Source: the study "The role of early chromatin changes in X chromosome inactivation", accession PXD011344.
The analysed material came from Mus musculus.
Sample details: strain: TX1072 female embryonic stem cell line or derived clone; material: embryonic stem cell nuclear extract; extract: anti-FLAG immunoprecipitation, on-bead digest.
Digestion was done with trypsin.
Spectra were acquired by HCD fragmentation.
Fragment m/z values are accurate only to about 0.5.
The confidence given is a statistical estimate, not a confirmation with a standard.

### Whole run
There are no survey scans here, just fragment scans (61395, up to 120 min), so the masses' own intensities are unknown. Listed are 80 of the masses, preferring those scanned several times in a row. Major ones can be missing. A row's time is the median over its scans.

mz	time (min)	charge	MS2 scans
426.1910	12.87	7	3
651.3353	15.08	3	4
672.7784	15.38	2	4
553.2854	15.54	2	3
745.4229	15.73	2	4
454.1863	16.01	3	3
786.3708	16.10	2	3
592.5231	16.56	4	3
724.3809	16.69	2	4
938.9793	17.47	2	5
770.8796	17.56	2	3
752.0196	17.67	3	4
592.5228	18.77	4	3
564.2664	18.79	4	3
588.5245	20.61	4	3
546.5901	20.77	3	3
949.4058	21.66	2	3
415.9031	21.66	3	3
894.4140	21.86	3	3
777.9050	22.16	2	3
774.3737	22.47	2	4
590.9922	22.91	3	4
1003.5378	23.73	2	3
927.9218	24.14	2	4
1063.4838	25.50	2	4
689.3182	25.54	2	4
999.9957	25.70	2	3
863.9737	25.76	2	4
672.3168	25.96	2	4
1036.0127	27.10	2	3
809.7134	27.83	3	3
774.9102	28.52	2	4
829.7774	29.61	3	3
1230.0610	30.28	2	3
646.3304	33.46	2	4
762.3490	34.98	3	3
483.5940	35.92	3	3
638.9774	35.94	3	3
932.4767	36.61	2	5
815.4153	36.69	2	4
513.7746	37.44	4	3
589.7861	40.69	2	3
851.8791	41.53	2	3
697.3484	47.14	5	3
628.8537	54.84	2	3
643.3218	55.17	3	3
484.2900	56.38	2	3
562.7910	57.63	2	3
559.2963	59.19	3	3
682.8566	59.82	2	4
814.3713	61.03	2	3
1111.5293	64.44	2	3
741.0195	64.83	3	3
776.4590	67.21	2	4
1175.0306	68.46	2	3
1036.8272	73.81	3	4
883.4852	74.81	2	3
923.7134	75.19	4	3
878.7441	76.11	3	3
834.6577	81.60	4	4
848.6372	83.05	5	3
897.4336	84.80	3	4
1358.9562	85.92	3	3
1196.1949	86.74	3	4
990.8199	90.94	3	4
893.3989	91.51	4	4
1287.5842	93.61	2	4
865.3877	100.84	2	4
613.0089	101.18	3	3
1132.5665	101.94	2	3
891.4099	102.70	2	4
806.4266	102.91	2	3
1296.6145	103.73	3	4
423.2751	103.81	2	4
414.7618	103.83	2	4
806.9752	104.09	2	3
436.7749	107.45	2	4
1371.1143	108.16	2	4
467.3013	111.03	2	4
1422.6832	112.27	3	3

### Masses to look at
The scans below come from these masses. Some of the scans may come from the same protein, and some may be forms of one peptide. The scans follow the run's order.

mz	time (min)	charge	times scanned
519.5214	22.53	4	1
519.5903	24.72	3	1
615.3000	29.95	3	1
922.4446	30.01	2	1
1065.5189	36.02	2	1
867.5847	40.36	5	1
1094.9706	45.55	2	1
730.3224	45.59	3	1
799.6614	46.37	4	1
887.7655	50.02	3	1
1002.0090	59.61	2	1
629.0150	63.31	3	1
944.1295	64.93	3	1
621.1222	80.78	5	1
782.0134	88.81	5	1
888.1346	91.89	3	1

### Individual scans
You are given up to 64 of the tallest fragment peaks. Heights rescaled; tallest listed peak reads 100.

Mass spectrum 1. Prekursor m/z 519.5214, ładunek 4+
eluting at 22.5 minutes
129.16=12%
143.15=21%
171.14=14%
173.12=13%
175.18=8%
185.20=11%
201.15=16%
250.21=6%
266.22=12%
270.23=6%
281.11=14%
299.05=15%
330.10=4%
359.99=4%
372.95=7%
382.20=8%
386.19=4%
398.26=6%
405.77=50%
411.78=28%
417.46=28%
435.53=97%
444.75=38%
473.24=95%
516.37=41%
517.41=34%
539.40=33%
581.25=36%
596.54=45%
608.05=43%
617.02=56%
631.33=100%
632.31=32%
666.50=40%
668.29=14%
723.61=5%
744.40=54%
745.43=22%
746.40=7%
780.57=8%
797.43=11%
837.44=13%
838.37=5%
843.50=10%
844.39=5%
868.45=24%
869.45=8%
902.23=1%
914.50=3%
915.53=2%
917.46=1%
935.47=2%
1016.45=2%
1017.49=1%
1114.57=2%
Sequence: YSPPDCTPAQTVAVIIPFR
Estimated confidence: 0.90
Protein: Beta-1,4-galactosyltransferase 2 (B4galt2, Q9Z2Y2)
Peaks accounted for: 744.40 is y(6) | 608.05 is y(11)^2 | 666.50 is b(13)^2 | 581.25 is b(11)^2 | 868.45 is b(17)-H2O^2 | 745.43 is y(6)+i | 797.43 is y(7)-H2O | 175.18 is y(1) | 372.95 is y(6)^2 | 330.10 is b(3)-H2O | 914.50 is y(8) | 915.53 is y(8)+i

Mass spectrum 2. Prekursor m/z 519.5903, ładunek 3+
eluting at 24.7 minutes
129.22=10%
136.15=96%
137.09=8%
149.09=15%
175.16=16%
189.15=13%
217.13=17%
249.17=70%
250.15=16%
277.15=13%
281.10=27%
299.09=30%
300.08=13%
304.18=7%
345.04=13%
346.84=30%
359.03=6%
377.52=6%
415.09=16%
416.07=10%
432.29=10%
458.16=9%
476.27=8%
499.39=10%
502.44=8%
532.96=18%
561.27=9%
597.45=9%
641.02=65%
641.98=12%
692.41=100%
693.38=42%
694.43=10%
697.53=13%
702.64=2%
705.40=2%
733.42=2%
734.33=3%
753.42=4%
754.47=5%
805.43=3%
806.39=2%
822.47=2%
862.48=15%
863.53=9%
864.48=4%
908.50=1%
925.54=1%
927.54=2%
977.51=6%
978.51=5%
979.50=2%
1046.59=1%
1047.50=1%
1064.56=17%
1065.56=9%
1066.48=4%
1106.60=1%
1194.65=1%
Sequence: YLSESDGIPYKER
Estimated confidence: 0.99
Protein: DENN domain-containing protein 2C (Dennd2c, Q6P9P8)
Peaks accounted for: 692.41 is y(5) | 136.15 is Imm-Y | 249.17 is a(2) | 641.02 is y(11)^2 | 693.38 is y(5)+i | 346.84 is y(5)^2 | 532.96 is y(9)^2 | 217.13 is y(3)^2 | 1064.56 is y(9) | 175.16 is y(1) | 862.48 is y(7) | 277.15 is b(2) | 697.53 is y(12)^2 | 432.29 is y(3) | 597.45 is y(10)^2 | 1065.56 is y(9)+i | 863.53 is y(7)+i | 476.27 is b(4)-NH3 | 304.18 is y(2) | 977.51 is y(8) | 978.51 is y(8)+i | 734.33 is b(7)-H2O | 805.43 is y(6)

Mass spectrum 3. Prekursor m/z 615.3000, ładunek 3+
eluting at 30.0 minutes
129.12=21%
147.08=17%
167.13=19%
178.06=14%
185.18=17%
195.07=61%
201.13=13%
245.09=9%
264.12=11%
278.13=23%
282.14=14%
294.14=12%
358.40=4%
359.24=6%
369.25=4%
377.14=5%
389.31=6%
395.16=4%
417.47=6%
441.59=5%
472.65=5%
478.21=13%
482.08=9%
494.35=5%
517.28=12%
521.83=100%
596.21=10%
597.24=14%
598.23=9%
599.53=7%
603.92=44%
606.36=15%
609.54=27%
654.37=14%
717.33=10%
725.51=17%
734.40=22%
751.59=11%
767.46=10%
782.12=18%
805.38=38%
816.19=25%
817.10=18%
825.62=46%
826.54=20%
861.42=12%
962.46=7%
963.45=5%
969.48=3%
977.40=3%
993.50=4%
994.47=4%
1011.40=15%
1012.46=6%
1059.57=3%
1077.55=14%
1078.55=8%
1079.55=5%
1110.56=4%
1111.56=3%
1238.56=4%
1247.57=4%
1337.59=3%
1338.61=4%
Sequence: GHSLSDGLDEVQKAEMK
Estimated confidence: 0.99
Protein: Metaxin-2 (Mtx2, O88441)
Peaks accounted for: 521.83 is y(14)^3 | 195.07 is b(2) | 825.62 is y(15)^2 | 609.54 is parent-H2O^3 | 278.13 is y(2) | 734.40 is y(6) | 129.12 is y(1)-H2O | 167.13 is a(2) | 782.12 is y(14)^2 | 725.51 is y(13)^2 | 147.08 is y(1) | 1011.40 is b(10) | 606.36 is y(5) | 654.37 is b(7) | 178.06 is b(2)-NH3 | 1077.55 is y(9) | 282.14 is b(3) | 597.24 is b(6) | 478.21 is y(4) | 264.12 is b(3)-H2O | 717.33 is y(6)-NH3 | 596.21 is y(10)^2 or y(16)^3 | 767.46 is b(8) | 482.08 is y(8)^2 or b(5) | 1078.55 is y(9)+i | 962.46 is y(8) | 1012.46 is b(10)+i | 389.31 is y(3)-H2O | 472.65 is y(8)-H2O^2 | 441.59 is b(9)^2 | 377.14 is b(4)-H2O | 963.45 is y(8)+i | 1110.56 is b(11) | 395.16 is b(4) | 1247.57 is y(11) | 1238.56 is b(12) | 993.50 is b(10)-H2O | 1059.57 is y(9)-H2O | 1111.56 is b(11)+i

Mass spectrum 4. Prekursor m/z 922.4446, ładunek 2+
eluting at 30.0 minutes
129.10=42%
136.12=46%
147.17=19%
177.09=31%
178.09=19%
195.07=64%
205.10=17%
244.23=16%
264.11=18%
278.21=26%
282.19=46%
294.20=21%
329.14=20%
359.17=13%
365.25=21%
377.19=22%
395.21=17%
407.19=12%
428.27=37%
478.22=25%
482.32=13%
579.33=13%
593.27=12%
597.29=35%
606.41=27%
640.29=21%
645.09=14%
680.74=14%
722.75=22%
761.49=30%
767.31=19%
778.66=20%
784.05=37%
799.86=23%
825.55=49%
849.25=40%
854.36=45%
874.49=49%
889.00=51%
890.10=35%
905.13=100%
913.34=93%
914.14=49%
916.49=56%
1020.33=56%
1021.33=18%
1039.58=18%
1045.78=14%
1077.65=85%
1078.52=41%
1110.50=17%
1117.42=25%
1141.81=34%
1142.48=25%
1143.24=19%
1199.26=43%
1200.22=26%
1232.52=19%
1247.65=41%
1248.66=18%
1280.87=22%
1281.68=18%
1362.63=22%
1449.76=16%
The same neutral mass as scan 3, at another charge and at about the same time. Shared peaks include scan 3's b(11), y(1), y(2), y(4), y(5), y(9), y(11) and y(15)^2.
Sequence: GHSLSDGLDEVQKAEMK
Estimated confidence: 0.99
Protein: Metaxin-2 (Mtx2, O88441)
Peaks accounted for: 913.34 is parent-H2O^2 | 1077.65 is y(9) | 195.07 is b(2) | 825.55 is y(15)^2 | 282.19 is b(3) | 129.10 is y(1)-H2O | 1247.65 is y(11) | 1078.52 is y(9)+i | 784.05 is b(15)^2 | 597.29 is b(6) | 177.09 is b(2)-H2O | 606.41 is y(5) | 278.21 is y(2) | 478.22 is y(4) | 377.19 is b(4)-H2O | 1362.63 is y(12) | 147.17 is y(1) | 767.31 is b(8) | 1248.66 is y(11)+i | 264.11 is b(3)-H2O | 1110.50 is b(11) | 395.21 is b(4) | 1449.76 is y(13) | 579.33 is b(6)-H2O | 482.32 is b(5) | 407.19 is y(3)

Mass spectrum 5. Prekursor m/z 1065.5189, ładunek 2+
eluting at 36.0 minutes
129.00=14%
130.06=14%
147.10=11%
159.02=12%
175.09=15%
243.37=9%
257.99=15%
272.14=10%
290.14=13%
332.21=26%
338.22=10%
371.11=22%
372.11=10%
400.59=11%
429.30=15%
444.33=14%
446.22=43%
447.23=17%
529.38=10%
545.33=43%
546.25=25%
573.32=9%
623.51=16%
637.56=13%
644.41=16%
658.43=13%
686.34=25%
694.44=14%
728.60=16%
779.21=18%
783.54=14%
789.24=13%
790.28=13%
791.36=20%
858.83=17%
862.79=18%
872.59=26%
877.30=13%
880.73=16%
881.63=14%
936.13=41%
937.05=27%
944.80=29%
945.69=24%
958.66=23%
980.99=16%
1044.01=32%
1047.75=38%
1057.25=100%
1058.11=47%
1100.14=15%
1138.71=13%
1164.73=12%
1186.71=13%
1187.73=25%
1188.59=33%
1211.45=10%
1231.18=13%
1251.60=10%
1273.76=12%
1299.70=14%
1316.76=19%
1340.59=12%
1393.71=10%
Sequence: IEQWEQEHSTAFVVNGQK
Estimated confidence: 0.99
Protein: Protein regulator of cytokinesis 1 (Prc1, Q99K43)
Peaks accounted for: 446.22 is y(4) | 545.33 is y(5) | 944.80 is y(16)^2 | 332.21 is y(3) | 1187.73 is y(11) | 686.34 is b(5) | 371.11 is b(3) | 791.36 is y(7) | 1316.76 is y(12) | 447.23 is y(4)+i | 644.41 is y(6) | 880.73 is y(15)^2 | 429.30 is y(4)-NH3 | 1299.70 is y(12)-NH3 | 658.43 is a(5) | 159.02 is Imm-W | 147.10 is y(1) | 1251.60 is b(10)-NH3 | 529.38 is a(4) | 243.37 is b(2)

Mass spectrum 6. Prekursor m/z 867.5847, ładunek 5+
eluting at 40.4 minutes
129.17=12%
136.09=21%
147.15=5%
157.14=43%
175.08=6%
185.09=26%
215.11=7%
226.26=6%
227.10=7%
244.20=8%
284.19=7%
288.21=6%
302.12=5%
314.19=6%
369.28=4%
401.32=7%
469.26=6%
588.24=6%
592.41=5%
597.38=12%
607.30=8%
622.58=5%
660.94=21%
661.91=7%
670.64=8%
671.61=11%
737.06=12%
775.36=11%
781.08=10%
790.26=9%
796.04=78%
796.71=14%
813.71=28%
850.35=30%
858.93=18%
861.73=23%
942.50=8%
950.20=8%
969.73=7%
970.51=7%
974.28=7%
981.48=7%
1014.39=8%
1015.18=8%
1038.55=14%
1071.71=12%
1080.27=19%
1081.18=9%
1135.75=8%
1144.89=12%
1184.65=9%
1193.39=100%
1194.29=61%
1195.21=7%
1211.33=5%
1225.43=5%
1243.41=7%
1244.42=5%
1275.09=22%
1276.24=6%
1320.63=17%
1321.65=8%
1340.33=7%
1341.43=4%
Sequence: ALEETEEDHEEDPMMYPEMELESEKENKEQSQPKPK
Estimated confidence: 0.90
Protein: Gap junction gamma-1 protein (Gjc1, P28229)
Peaks accounted for: 1193.39 is y(20)^2 | 796.04 is y(20)^3 | 157.14 is a(2) | 850.35 is y(21)^3 | 185.09 is b(2) | 1275.09 is b(21)^2 or y(21)^2 | 136.09 is Imm-Y | 1080.27 is y(18)^2 | 1144.89 is y(19)^2 or b(19)-H2O^2 | 129.17 is y(1)-H2O | 597.38 is y(5) | 950.20 is y(16)^2 | 1135.75 is y(19)-H2O^2 | 244.20 is y(2) | 227.10 is y(2)-NH3 | 1340.33 is y(22)^2 | 314.19 is b(3) | 469.26 is y(4) | 147.15 is y(1)

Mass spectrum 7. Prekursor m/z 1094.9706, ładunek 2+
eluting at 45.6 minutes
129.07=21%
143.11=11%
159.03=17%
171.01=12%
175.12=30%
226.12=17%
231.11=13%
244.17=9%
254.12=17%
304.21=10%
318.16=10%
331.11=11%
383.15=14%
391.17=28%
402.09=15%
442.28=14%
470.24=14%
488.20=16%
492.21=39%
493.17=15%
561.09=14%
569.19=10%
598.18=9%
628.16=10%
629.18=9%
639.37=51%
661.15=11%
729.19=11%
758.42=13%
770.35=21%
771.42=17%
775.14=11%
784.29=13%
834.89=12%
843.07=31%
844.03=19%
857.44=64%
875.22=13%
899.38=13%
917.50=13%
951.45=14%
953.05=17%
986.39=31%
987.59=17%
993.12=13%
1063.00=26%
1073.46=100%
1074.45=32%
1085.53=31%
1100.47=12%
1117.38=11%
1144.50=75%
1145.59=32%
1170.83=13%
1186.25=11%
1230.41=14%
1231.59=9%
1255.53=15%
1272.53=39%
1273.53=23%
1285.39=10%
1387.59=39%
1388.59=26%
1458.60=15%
Sequence: GLTESQDADQASESMFTSER
Estimated confidence: 0.99
Protein: 18S rRNA (guanine-N(7))-methyltransferase (Bud23, Q9CY21)
Peaks accounted for: 1073.46 is y(9) | 1144.50 is y(10) | 857.44 is y(7) | 639.37 is y(5) | 1387.59 is y(12) | 492.21 is y(4) | 1272.53 is y(11) | 1145.59 is y(10)+i | 1074.45 is y(9)+i | 986.39 is y(8) | 1085.53 is parent-H2O^2 | 175.12 is y(1) | 391.17 is y(3) | 1388.59 is y(12)+i | 1273.53 is y(11)+i | 770.35 is y(6) | 254.12 is b(3)-H2O | 488.20 is b(5) | 1458.60 is y(13) | 1255.53 is y(11)-NH3 | 493.17 is y(4)+i | 470.24 is b(5)-H2O | 383.15 is b(4)-H2O | 784.29 is b(8)-H2O | 917.50 is b(9) | 899.38 is b(9)-H2O | 171.01 is b(2) | 143.11 is a(2) | 304.21 is y(2) | 244.17 is a(3)

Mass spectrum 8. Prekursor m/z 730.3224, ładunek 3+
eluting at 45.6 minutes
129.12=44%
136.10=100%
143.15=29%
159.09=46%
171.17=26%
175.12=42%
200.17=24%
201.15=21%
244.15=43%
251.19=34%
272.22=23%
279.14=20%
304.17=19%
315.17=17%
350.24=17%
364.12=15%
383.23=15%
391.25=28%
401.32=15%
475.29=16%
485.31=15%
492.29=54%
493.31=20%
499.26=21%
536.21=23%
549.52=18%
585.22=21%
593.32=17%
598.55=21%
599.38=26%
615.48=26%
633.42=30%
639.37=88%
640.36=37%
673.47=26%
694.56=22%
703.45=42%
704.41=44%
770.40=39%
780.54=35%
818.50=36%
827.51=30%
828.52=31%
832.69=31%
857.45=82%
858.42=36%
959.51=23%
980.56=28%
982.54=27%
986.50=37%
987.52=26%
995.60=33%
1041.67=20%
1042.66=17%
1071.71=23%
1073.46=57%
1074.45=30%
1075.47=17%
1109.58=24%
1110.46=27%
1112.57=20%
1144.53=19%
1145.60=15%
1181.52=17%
Same neutral mass as scan 7, at another charge and at about the same time. Recurring here: scan 7's y(3), y(4), y(5), y(6), y(7), y(8), y(9) and y(10).
Sequence: GLTESQDADQASESMFTSER
Estimated confidence: 0.90
Protein: 18S rRNA (guanine-N(7))-methyltransferase (Bud23, Q9CY21)
Peaks accounted for: 639.37 is y(5) | 857.45 is y(7) | 1073.46 is y(9) | 492.29 is y(4) | 244.15 is a(3) | 175.12 is y(1) | 770.40 is y(6) | 640.36 is y(5)+i | 986.50 is y(8) | 858.42 is y(7)+i | 1074.45 is y(9)+i | 143.15 is a(2) | 391.25 is y(3) | 987.52 is y(8)+i | 171.17 is b(2) | 599.38 is b(6)-NH3 | 272.22 is b(3) | 959.51 is y(17)^2 | 694.56 is y(12)^2 | 493.31 is y(4)+i | 304.17 is y(2) | 1144.53 is y(10) | 593.32 is b(12)-H2O^2 | 475.29 is y(4)-NH3 | 1145.60 is y(10)+i | 383.23 is b(4)-H2O | 401.32 is b(4)

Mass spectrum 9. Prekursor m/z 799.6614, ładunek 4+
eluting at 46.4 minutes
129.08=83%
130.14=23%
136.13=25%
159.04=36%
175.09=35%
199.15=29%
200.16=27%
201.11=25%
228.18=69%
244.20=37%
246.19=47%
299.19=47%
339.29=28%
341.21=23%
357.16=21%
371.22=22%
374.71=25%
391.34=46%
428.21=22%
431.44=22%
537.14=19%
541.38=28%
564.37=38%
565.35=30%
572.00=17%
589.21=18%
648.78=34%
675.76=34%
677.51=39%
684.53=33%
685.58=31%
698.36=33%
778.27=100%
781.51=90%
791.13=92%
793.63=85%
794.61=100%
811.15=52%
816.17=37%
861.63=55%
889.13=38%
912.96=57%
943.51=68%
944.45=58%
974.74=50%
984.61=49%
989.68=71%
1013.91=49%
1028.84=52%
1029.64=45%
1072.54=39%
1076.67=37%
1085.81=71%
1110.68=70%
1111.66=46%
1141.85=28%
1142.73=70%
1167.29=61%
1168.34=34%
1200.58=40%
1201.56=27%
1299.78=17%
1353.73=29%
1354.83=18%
Sequence: KVIAQYHAVMNDHHTSEEELLAIFNRK selected as M+2
Estimated confidence: 0.75
Lower-ranked matches: KVIAQ[Deamidated]YHAVMNDHHTSEEELLAIFNRK selected as M+1 - 0.10
Either deamidation, or the instrument picked a heavier isotope.
Protein: Cell growth-regulating nucleolar protein (Lyar, Q08288)
Peaks accounted for under the best match: 129.08 is y(1)-H2O | 989.68 is y(25)^3 | 1110.68 is b(19)^2 | 228.18 is b(2) | 1167.29 is b(20)^2 | 912.96 is y(15)^2 | 861.63 is y(7) | 974.74 is y(8) | 677.51 is y(5) | 564.37 is y(4) | 1353.73 is b(12)-NH3 | 1141.85 is b(10) or y(19)^2 | 339.29 is y(5)^2 | 136.13 is Imm-Y | 374.71 is y(6)^2 | 341.21 is b(3) | 431.44 is y(7)^2 | 1354.83 is b(12)-NH3+i

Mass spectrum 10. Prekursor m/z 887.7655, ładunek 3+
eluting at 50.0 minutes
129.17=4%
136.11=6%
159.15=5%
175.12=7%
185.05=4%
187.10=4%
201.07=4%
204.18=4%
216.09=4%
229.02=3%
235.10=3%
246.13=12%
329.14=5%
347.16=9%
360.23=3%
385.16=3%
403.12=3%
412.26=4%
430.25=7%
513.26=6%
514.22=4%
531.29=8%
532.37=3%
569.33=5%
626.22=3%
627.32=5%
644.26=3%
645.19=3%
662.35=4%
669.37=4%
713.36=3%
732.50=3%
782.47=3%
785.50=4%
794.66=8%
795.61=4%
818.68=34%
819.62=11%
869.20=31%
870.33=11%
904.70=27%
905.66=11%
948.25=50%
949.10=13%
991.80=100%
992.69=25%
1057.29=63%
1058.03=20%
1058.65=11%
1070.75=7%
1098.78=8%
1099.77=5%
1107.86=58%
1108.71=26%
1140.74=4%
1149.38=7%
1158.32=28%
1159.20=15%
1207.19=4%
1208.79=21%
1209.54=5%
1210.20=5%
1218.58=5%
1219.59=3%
Sequence: MNTTTMSSATPNSSIRPVFGGSVYR
Estimated confidence: 0.99
Protein: Protein regulator of cytokinesis 1 (Prc1, Q99K43)
Peaks accounted for: 991.80 is y(19)^2 | 1057.29 is y(20)^2 | 1107.86 is y(21)^2 | 948.25 is y(18)^2 | 818.68 is y(15)^2 | 869.20 is y(16)^2 | 1158.32 is y(22)^2 | 904.70 is y(17)^2 | 1208.79 is y(23)^2 | 246.13 is b(2) | 347.16 is b(3) | 531.29 is b(5)-H2O | 430.25 is b(4)-H2O | 175.12 is y(1) | 136.11 is Imm-Y | 329.14 is b(3)-H2O | 569.33 is y(10)^2 | 785.50 is y(7) | 669.37 is y(12)^2 | 662.35 is b(6)-H2O | 532.37 is b(5)-H2O+i | 229.02 is b(2)-NH3

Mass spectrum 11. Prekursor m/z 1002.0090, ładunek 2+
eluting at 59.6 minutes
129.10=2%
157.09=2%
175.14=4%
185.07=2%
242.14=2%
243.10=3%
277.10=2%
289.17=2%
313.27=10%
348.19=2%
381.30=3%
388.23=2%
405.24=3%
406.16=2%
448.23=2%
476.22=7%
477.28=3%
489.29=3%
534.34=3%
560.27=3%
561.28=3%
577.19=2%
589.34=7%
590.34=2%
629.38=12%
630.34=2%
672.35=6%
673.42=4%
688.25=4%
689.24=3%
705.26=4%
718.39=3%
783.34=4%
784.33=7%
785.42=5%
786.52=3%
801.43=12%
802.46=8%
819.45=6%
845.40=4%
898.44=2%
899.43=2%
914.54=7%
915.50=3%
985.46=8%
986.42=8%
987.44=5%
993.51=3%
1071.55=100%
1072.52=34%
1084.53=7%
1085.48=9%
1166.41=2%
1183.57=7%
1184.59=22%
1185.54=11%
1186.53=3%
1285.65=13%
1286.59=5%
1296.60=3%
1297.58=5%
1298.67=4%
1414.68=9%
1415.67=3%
Sequence: ALQYLETIPESEPSGVNR
Estimated confidence: 0.99
Protein: DENN domain-containing protein 2C (Dennd2c, Q6P9P8)
Peaks accounted for: 1071.55 is y(10) | 1072.52 is y(10)+i | 1184.59 is y(11) | 1285.65 is y(12) | 801.43 is b(7)-H2O | 629.38 is y(6) | 1185.54 is y(11)+i | 313.27 is b(3) | 1414.68 is y(13) | 914.54 is b(8)-H2O | 589.34 is b(5) | 476.22 is b(4) | 819.45 is b(7) | 1286.59 is y(12)+i | 845.40 is y(8) | 175.14 is y(1) | 718.39 is b(6) | 561.28 is a(5) | 1415.67 is y(13)+i | 477.28 is b(4)+i | 590.34 is b(5)+i | 630.34 is y(6)+i | 185.07 is b(2) | 448.23 is a(4) | 388.23 is y(3) | 289.17 is y(2)

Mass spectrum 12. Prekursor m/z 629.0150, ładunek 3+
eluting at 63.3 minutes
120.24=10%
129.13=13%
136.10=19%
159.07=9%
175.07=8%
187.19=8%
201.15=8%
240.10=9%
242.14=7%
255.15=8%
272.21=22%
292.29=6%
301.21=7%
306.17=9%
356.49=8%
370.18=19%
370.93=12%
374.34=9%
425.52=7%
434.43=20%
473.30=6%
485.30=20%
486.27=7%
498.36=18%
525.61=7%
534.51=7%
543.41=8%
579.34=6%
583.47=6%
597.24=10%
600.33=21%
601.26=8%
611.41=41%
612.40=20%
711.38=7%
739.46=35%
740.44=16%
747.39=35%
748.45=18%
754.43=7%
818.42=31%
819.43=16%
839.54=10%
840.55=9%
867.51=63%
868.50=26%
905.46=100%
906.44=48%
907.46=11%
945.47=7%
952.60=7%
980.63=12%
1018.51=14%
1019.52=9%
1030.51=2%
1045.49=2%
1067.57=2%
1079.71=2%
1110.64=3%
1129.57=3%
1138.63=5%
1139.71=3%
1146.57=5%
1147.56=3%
Sequence: VRELLQQISAFDNVPR
Estimated confidence: 0.99
Protein: Cell growth-regulating nucleolar protein (Lyar, Q08288)
Peaks accounted for: 905.46 is y(8) | 867.51 is b(7) | 906.44 is y(8)+i | 611.41 is b(5) | 747.39 is y(6) | 739.46 is b(6) | 818.42 is y(7) | 868.50 is b(7)+i | 272.21 is y(2) | 600.33 is y(5) | 434.43 is b(7)^2 | 612.40 is b(5)+i | 485.30 is y(4) | 370.18 is b(6)^2 | 498.36 is b(4) | 748.45 is y(6)+i | 740.44 is b(6)+i | 819.43 is y(7)+i | 1018.51 is y(9) | 980.63 is b(8) | 120.24 is Imm-F | 839.54 is a(7) | 306.17 is b(5)^2 | 374.34 is y(6)^2 | 1019.52 is y(9)+i | 601.26 is y(5)+i | 175.07 is y(1) | 255.15 is y(2)-NH3 | 534.51 is b(9)^2 | 486.27 is y(4)+i | 1146.57 is y(10) | 1138.63 is b(10) | 1147.56 is y(10)+i | 1129.57 is y(10)-NH3 | 1139.71 is b(10)+i | 1067.57 is b(9)

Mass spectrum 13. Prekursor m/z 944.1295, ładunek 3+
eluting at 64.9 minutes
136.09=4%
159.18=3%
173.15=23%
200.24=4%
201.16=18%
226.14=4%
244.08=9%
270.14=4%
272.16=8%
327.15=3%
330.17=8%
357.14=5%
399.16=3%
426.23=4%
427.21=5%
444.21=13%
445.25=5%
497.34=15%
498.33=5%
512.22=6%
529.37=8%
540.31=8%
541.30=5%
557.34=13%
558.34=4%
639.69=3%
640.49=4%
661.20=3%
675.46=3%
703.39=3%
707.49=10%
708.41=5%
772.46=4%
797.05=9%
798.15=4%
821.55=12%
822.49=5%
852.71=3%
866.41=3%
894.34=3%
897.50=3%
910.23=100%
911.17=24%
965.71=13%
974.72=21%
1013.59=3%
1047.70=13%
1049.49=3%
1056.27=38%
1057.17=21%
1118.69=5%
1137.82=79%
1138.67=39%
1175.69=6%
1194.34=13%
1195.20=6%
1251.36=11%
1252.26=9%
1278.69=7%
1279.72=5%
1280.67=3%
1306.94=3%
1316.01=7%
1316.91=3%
Sequence: SLENIYYEPEGQECGPSINPLPKPR
Estimated confidence: 0.99
Protein: DENN domain-containing protein 2C (Dennd2c, Q6P9P8)
Peaks accounted for: 910.23 is y(17)^2 | 1137.82 is y(20)^2 | 1056.27 is y(19)^2 | 173.15 is a(2) | 974.72 is y(18)^2 | 201.16 is b(2) | 497.34 is y(4) | 1194.34 is y(21)^2 | 444.21 is b(4) | 557.34 is b(5) | 965.71 is y(18)-H2O^2 | 821.55 is y(7) | 1251.36 is y(22)^2 | 707.49 is y(6) | 797.05 is y(15)^2 | 272.16 is y(2) | 540.31 is b(5)-NH3 | 529.37 is a(5) | 330.17 is b(3) | 1278.69 is y(12) | 1175.69 is y(11) | 822.49 is y(7)+i | 1118.69 is y(10) | 445.25 is b(4)+i | 708.41 is y(6)+i | 498.33 is y(4)+i | 1279.72 is y(12)+i | 136.09 is Imm-Y | 426.23 is b(4)-H2O | 558.34 is b(5)+i | 866.41 is b(7)-NH3

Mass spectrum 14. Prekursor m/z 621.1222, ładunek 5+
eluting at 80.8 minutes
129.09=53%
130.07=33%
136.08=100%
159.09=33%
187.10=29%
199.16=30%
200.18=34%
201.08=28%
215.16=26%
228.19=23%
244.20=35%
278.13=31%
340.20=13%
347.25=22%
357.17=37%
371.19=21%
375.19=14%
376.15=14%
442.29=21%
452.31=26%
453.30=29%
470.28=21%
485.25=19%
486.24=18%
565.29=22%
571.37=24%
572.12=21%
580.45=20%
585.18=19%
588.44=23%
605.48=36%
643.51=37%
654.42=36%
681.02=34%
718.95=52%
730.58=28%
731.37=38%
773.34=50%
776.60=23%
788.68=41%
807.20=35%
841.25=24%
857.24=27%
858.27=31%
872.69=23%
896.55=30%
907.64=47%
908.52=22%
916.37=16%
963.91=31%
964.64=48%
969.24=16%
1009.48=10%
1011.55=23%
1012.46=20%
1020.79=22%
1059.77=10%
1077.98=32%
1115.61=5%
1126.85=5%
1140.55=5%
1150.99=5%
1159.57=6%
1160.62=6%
Sequence: QDIILTTYNILTHDYGTKDDSPLHSIK
Estimated confidence: 0.99
Protein: Helicase-like transcription factor (Hltf, Q6PCN7)
Peaks accounted for: 136.08 is Imm-Y | 129.09 is y(1)-H2O | 718.95 is y(19)^3 | 773.34 is y(20)^3 | 907.64 is y(16)^2 | 788.68 is y(14)^2 | 731.37 is y(13)^2 | 357.17 is b(3) | 605.48 is y(16)^3 | 244.20 is b(2) | 807.20 is y(21)^3 | 681.02 is y(18)^3 | 1077.98 is y(19)^2 | 963.91 is y(17)^2 | 896.55 is y(8) | 453.30 is b(4)-NH3 | 857.24 is y(15)^2 | 452.31 is b(4)-H2O | 1011.55 is y(9) | 347.25 is y(3) | 1020.79 is y(18)^2 | 565.29 is b(5)-H2O | 442.29 is a(4) | 470.28 is b(4) | 580.45 is y(5)-NH3 | 340.20 is b(3)-NH3 | 1159.57 is y(20)^2 | 1150.99 is y(20)-NH3^2

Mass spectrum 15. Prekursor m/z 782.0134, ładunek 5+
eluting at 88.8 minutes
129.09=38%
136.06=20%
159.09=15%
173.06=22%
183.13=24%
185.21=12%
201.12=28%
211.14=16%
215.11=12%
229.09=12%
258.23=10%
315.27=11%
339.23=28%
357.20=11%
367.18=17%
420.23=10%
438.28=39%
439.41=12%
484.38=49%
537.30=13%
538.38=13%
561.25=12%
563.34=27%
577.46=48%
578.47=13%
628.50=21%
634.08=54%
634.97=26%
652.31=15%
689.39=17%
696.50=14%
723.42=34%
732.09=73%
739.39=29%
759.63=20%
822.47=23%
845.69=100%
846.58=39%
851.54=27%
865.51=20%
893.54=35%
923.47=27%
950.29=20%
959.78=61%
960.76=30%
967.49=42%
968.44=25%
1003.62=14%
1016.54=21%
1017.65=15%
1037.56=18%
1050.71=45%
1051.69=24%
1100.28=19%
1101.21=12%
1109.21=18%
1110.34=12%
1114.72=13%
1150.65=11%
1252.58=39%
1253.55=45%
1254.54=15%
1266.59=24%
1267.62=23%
Sequence: RYQDAPGVEHIPVVQIDLSVPLKVPGMPMSDQYVK
Estimated confidence: 0.90
Protein: AP-3 complex subunit delta-1 (Ap3d1, O54774)
Peaks accounted for: 845.69 is b(15)^2 or y(15)^2 | 732.09 is b(13)^2 | 959.78 is b(17)^2 | 634.08 is b(11)^2 | 484.38 is y(8)^2 | 577.46 is b(10)^2 | 967.49 is y(8) | 1252.58 is y(11) | 129.09 is a(1) or y(1)-H2O | 739.39 is y(6) | 563.34 is b(4) | 968.44 is y(8)+i | 1266.59 is b(11) | 1267.62 is b(11)+i | 1016.54 is b(9) | 136.06 is Imm-Y | 1100.28 is b(20)-H2O^2 or y(20)-H2O^2 | 1109.21 is y(20)^2 or b(20)^2 | 1017.65 is b(9)+i | 652.31 is y(5) | 537.30 is y(4) | 420.23 is a(3)

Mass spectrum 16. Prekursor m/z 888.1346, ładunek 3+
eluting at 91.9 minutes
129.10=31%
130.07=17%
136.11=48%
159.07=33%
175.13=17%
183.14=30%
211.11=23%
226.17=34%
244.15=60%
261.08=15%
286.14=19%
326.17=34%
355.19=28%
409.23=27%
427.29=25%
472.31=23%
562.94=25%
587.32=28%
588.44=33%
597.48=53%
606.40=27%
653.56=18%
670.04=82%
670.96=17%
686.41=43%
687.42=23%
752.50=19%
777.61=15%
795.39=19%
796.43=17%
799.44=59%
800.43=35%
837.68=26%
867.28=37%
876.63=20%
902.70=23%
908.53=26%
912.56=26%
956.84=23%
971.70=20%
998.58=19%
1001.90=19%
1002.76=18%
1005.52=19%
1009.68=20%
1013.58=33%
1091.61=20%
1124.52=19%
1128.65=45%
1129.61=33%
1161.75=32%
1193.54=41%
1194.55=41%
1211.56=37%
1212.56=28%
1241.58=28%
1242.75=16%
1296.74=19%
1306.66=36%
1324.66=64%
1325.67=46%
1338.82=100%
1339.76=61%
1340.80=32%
Sequence: NGTQVHGTITDSLPLDTLLVDVEPK
Estimated confidence: 0.99
Protein: a variant or close relative of Small nuclear ribonucleoprotein Sm D1 (Snrpd1, P62315)
Peaks accounted for: 1338.82 is y(12) | 670.04 is y(12)^2 | 1324.66 is b(13) | 1339.76 is y(12)+i | 244.15 is y(2) | 799.44 is y(7) | 597.48 is b(12)-H2O^2 | 1325.67 is b(13)+i | 1128.65 is y(10) | 686.41 is y(6) | 1211.56 is b(12) | 1306.66 is b(13)-H2O | 800.43 is y(7)+i | 226.17 is y(2)-H2O | 1013.58 is y(9) | 1129.61 is y(10)+i | 129.10 is y(1)-H2O | 355.19 is y(3)-H2O | 1212.56 is b(12)+i | 587.32 is y(5) | 1241.58 is y(11) | 606.40 is b(12)^2 | 912.56 is y(8) | 908.53 is b(9) | 562.94 is b(11)^2 | 472.31 is y(4) | 687.42 is y(6)+i | 1124.52 is b(11) | 795.39 is b(8) | 1242.75 is y(11)+i

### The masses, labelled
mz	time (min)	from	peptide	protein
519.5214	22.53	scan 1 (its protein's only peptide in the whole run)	YSPPDCTPAQTVAVIIPFR	B4galt2 (rests on one peptide)
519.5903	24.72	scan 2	YLSESDGIPYKER	Dennd2c
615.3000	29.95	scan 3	GHSLSDGLDEVQKAEMK	Mtx2
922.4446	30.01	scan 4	GHSLSDGLDEVQKAEMK	Mtx2
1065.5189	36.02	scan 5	IEQWEQEHSTAFVVNGQK	Prc1
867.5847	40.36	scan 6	ALEETEEDHEEDPMMYPEMELESEKENKEQSQPKPK	Gjc1
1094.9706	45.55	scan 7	GLTESQDADQASESMFTSER	Bud23
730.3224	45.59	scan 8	GLTESQDADQASESMFTSER	Bud23
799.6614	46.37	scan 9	KVIAQYHAVMNDHHTSEEELLAIFNRK selected as M+2 (uncertain)	Lyar
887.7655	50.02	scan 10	MNTTTMSSATPNSSIRPVFGGSVYR	Prc1
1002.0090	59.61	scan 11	ALQYLETIPESEPSGVNR	Dennd2c
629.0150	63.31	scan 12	VRELLQQISAFDNVPR	Lyar
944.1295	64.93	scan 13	SLENIYYEPEGQECGPSINPLPKPR	Dennd2c
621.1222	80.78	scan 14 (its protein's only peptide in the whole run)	QDIILTTYNILTHDYGTKDDSPLHSIK	Hltf (rests on one peptide)
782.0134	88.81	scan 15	RYQDAPGVEHIPVVQIDLSVPLKVPGMPMSDQYVK	Ap3d1
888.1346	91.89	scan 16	NGTQVHGTITDSLPLDTLLVDVEPK	a variant or close relative of Snrpd1

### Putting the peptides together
- Scans 2, 11 and 13: 3 peptides of DENN domain-containing protein 2C (Dennd2c, Q6P9P8). These scans cover residues 180-204, 209-221 and 882-899 of its 914 residues.
- Scans 5 and 10: 2 peptides of Protein regulator of cytokinesis 1 (Prc1, Q99K43). These scans cover residues 410-427 and 485-509 of its 603 residues.
- Scans 9 and 12: 2 peptides of Cell growth-regulating nucleolar protein (Lyar, Q08288). These scans cover residues 94-109 and 344-370 of its 388 residues.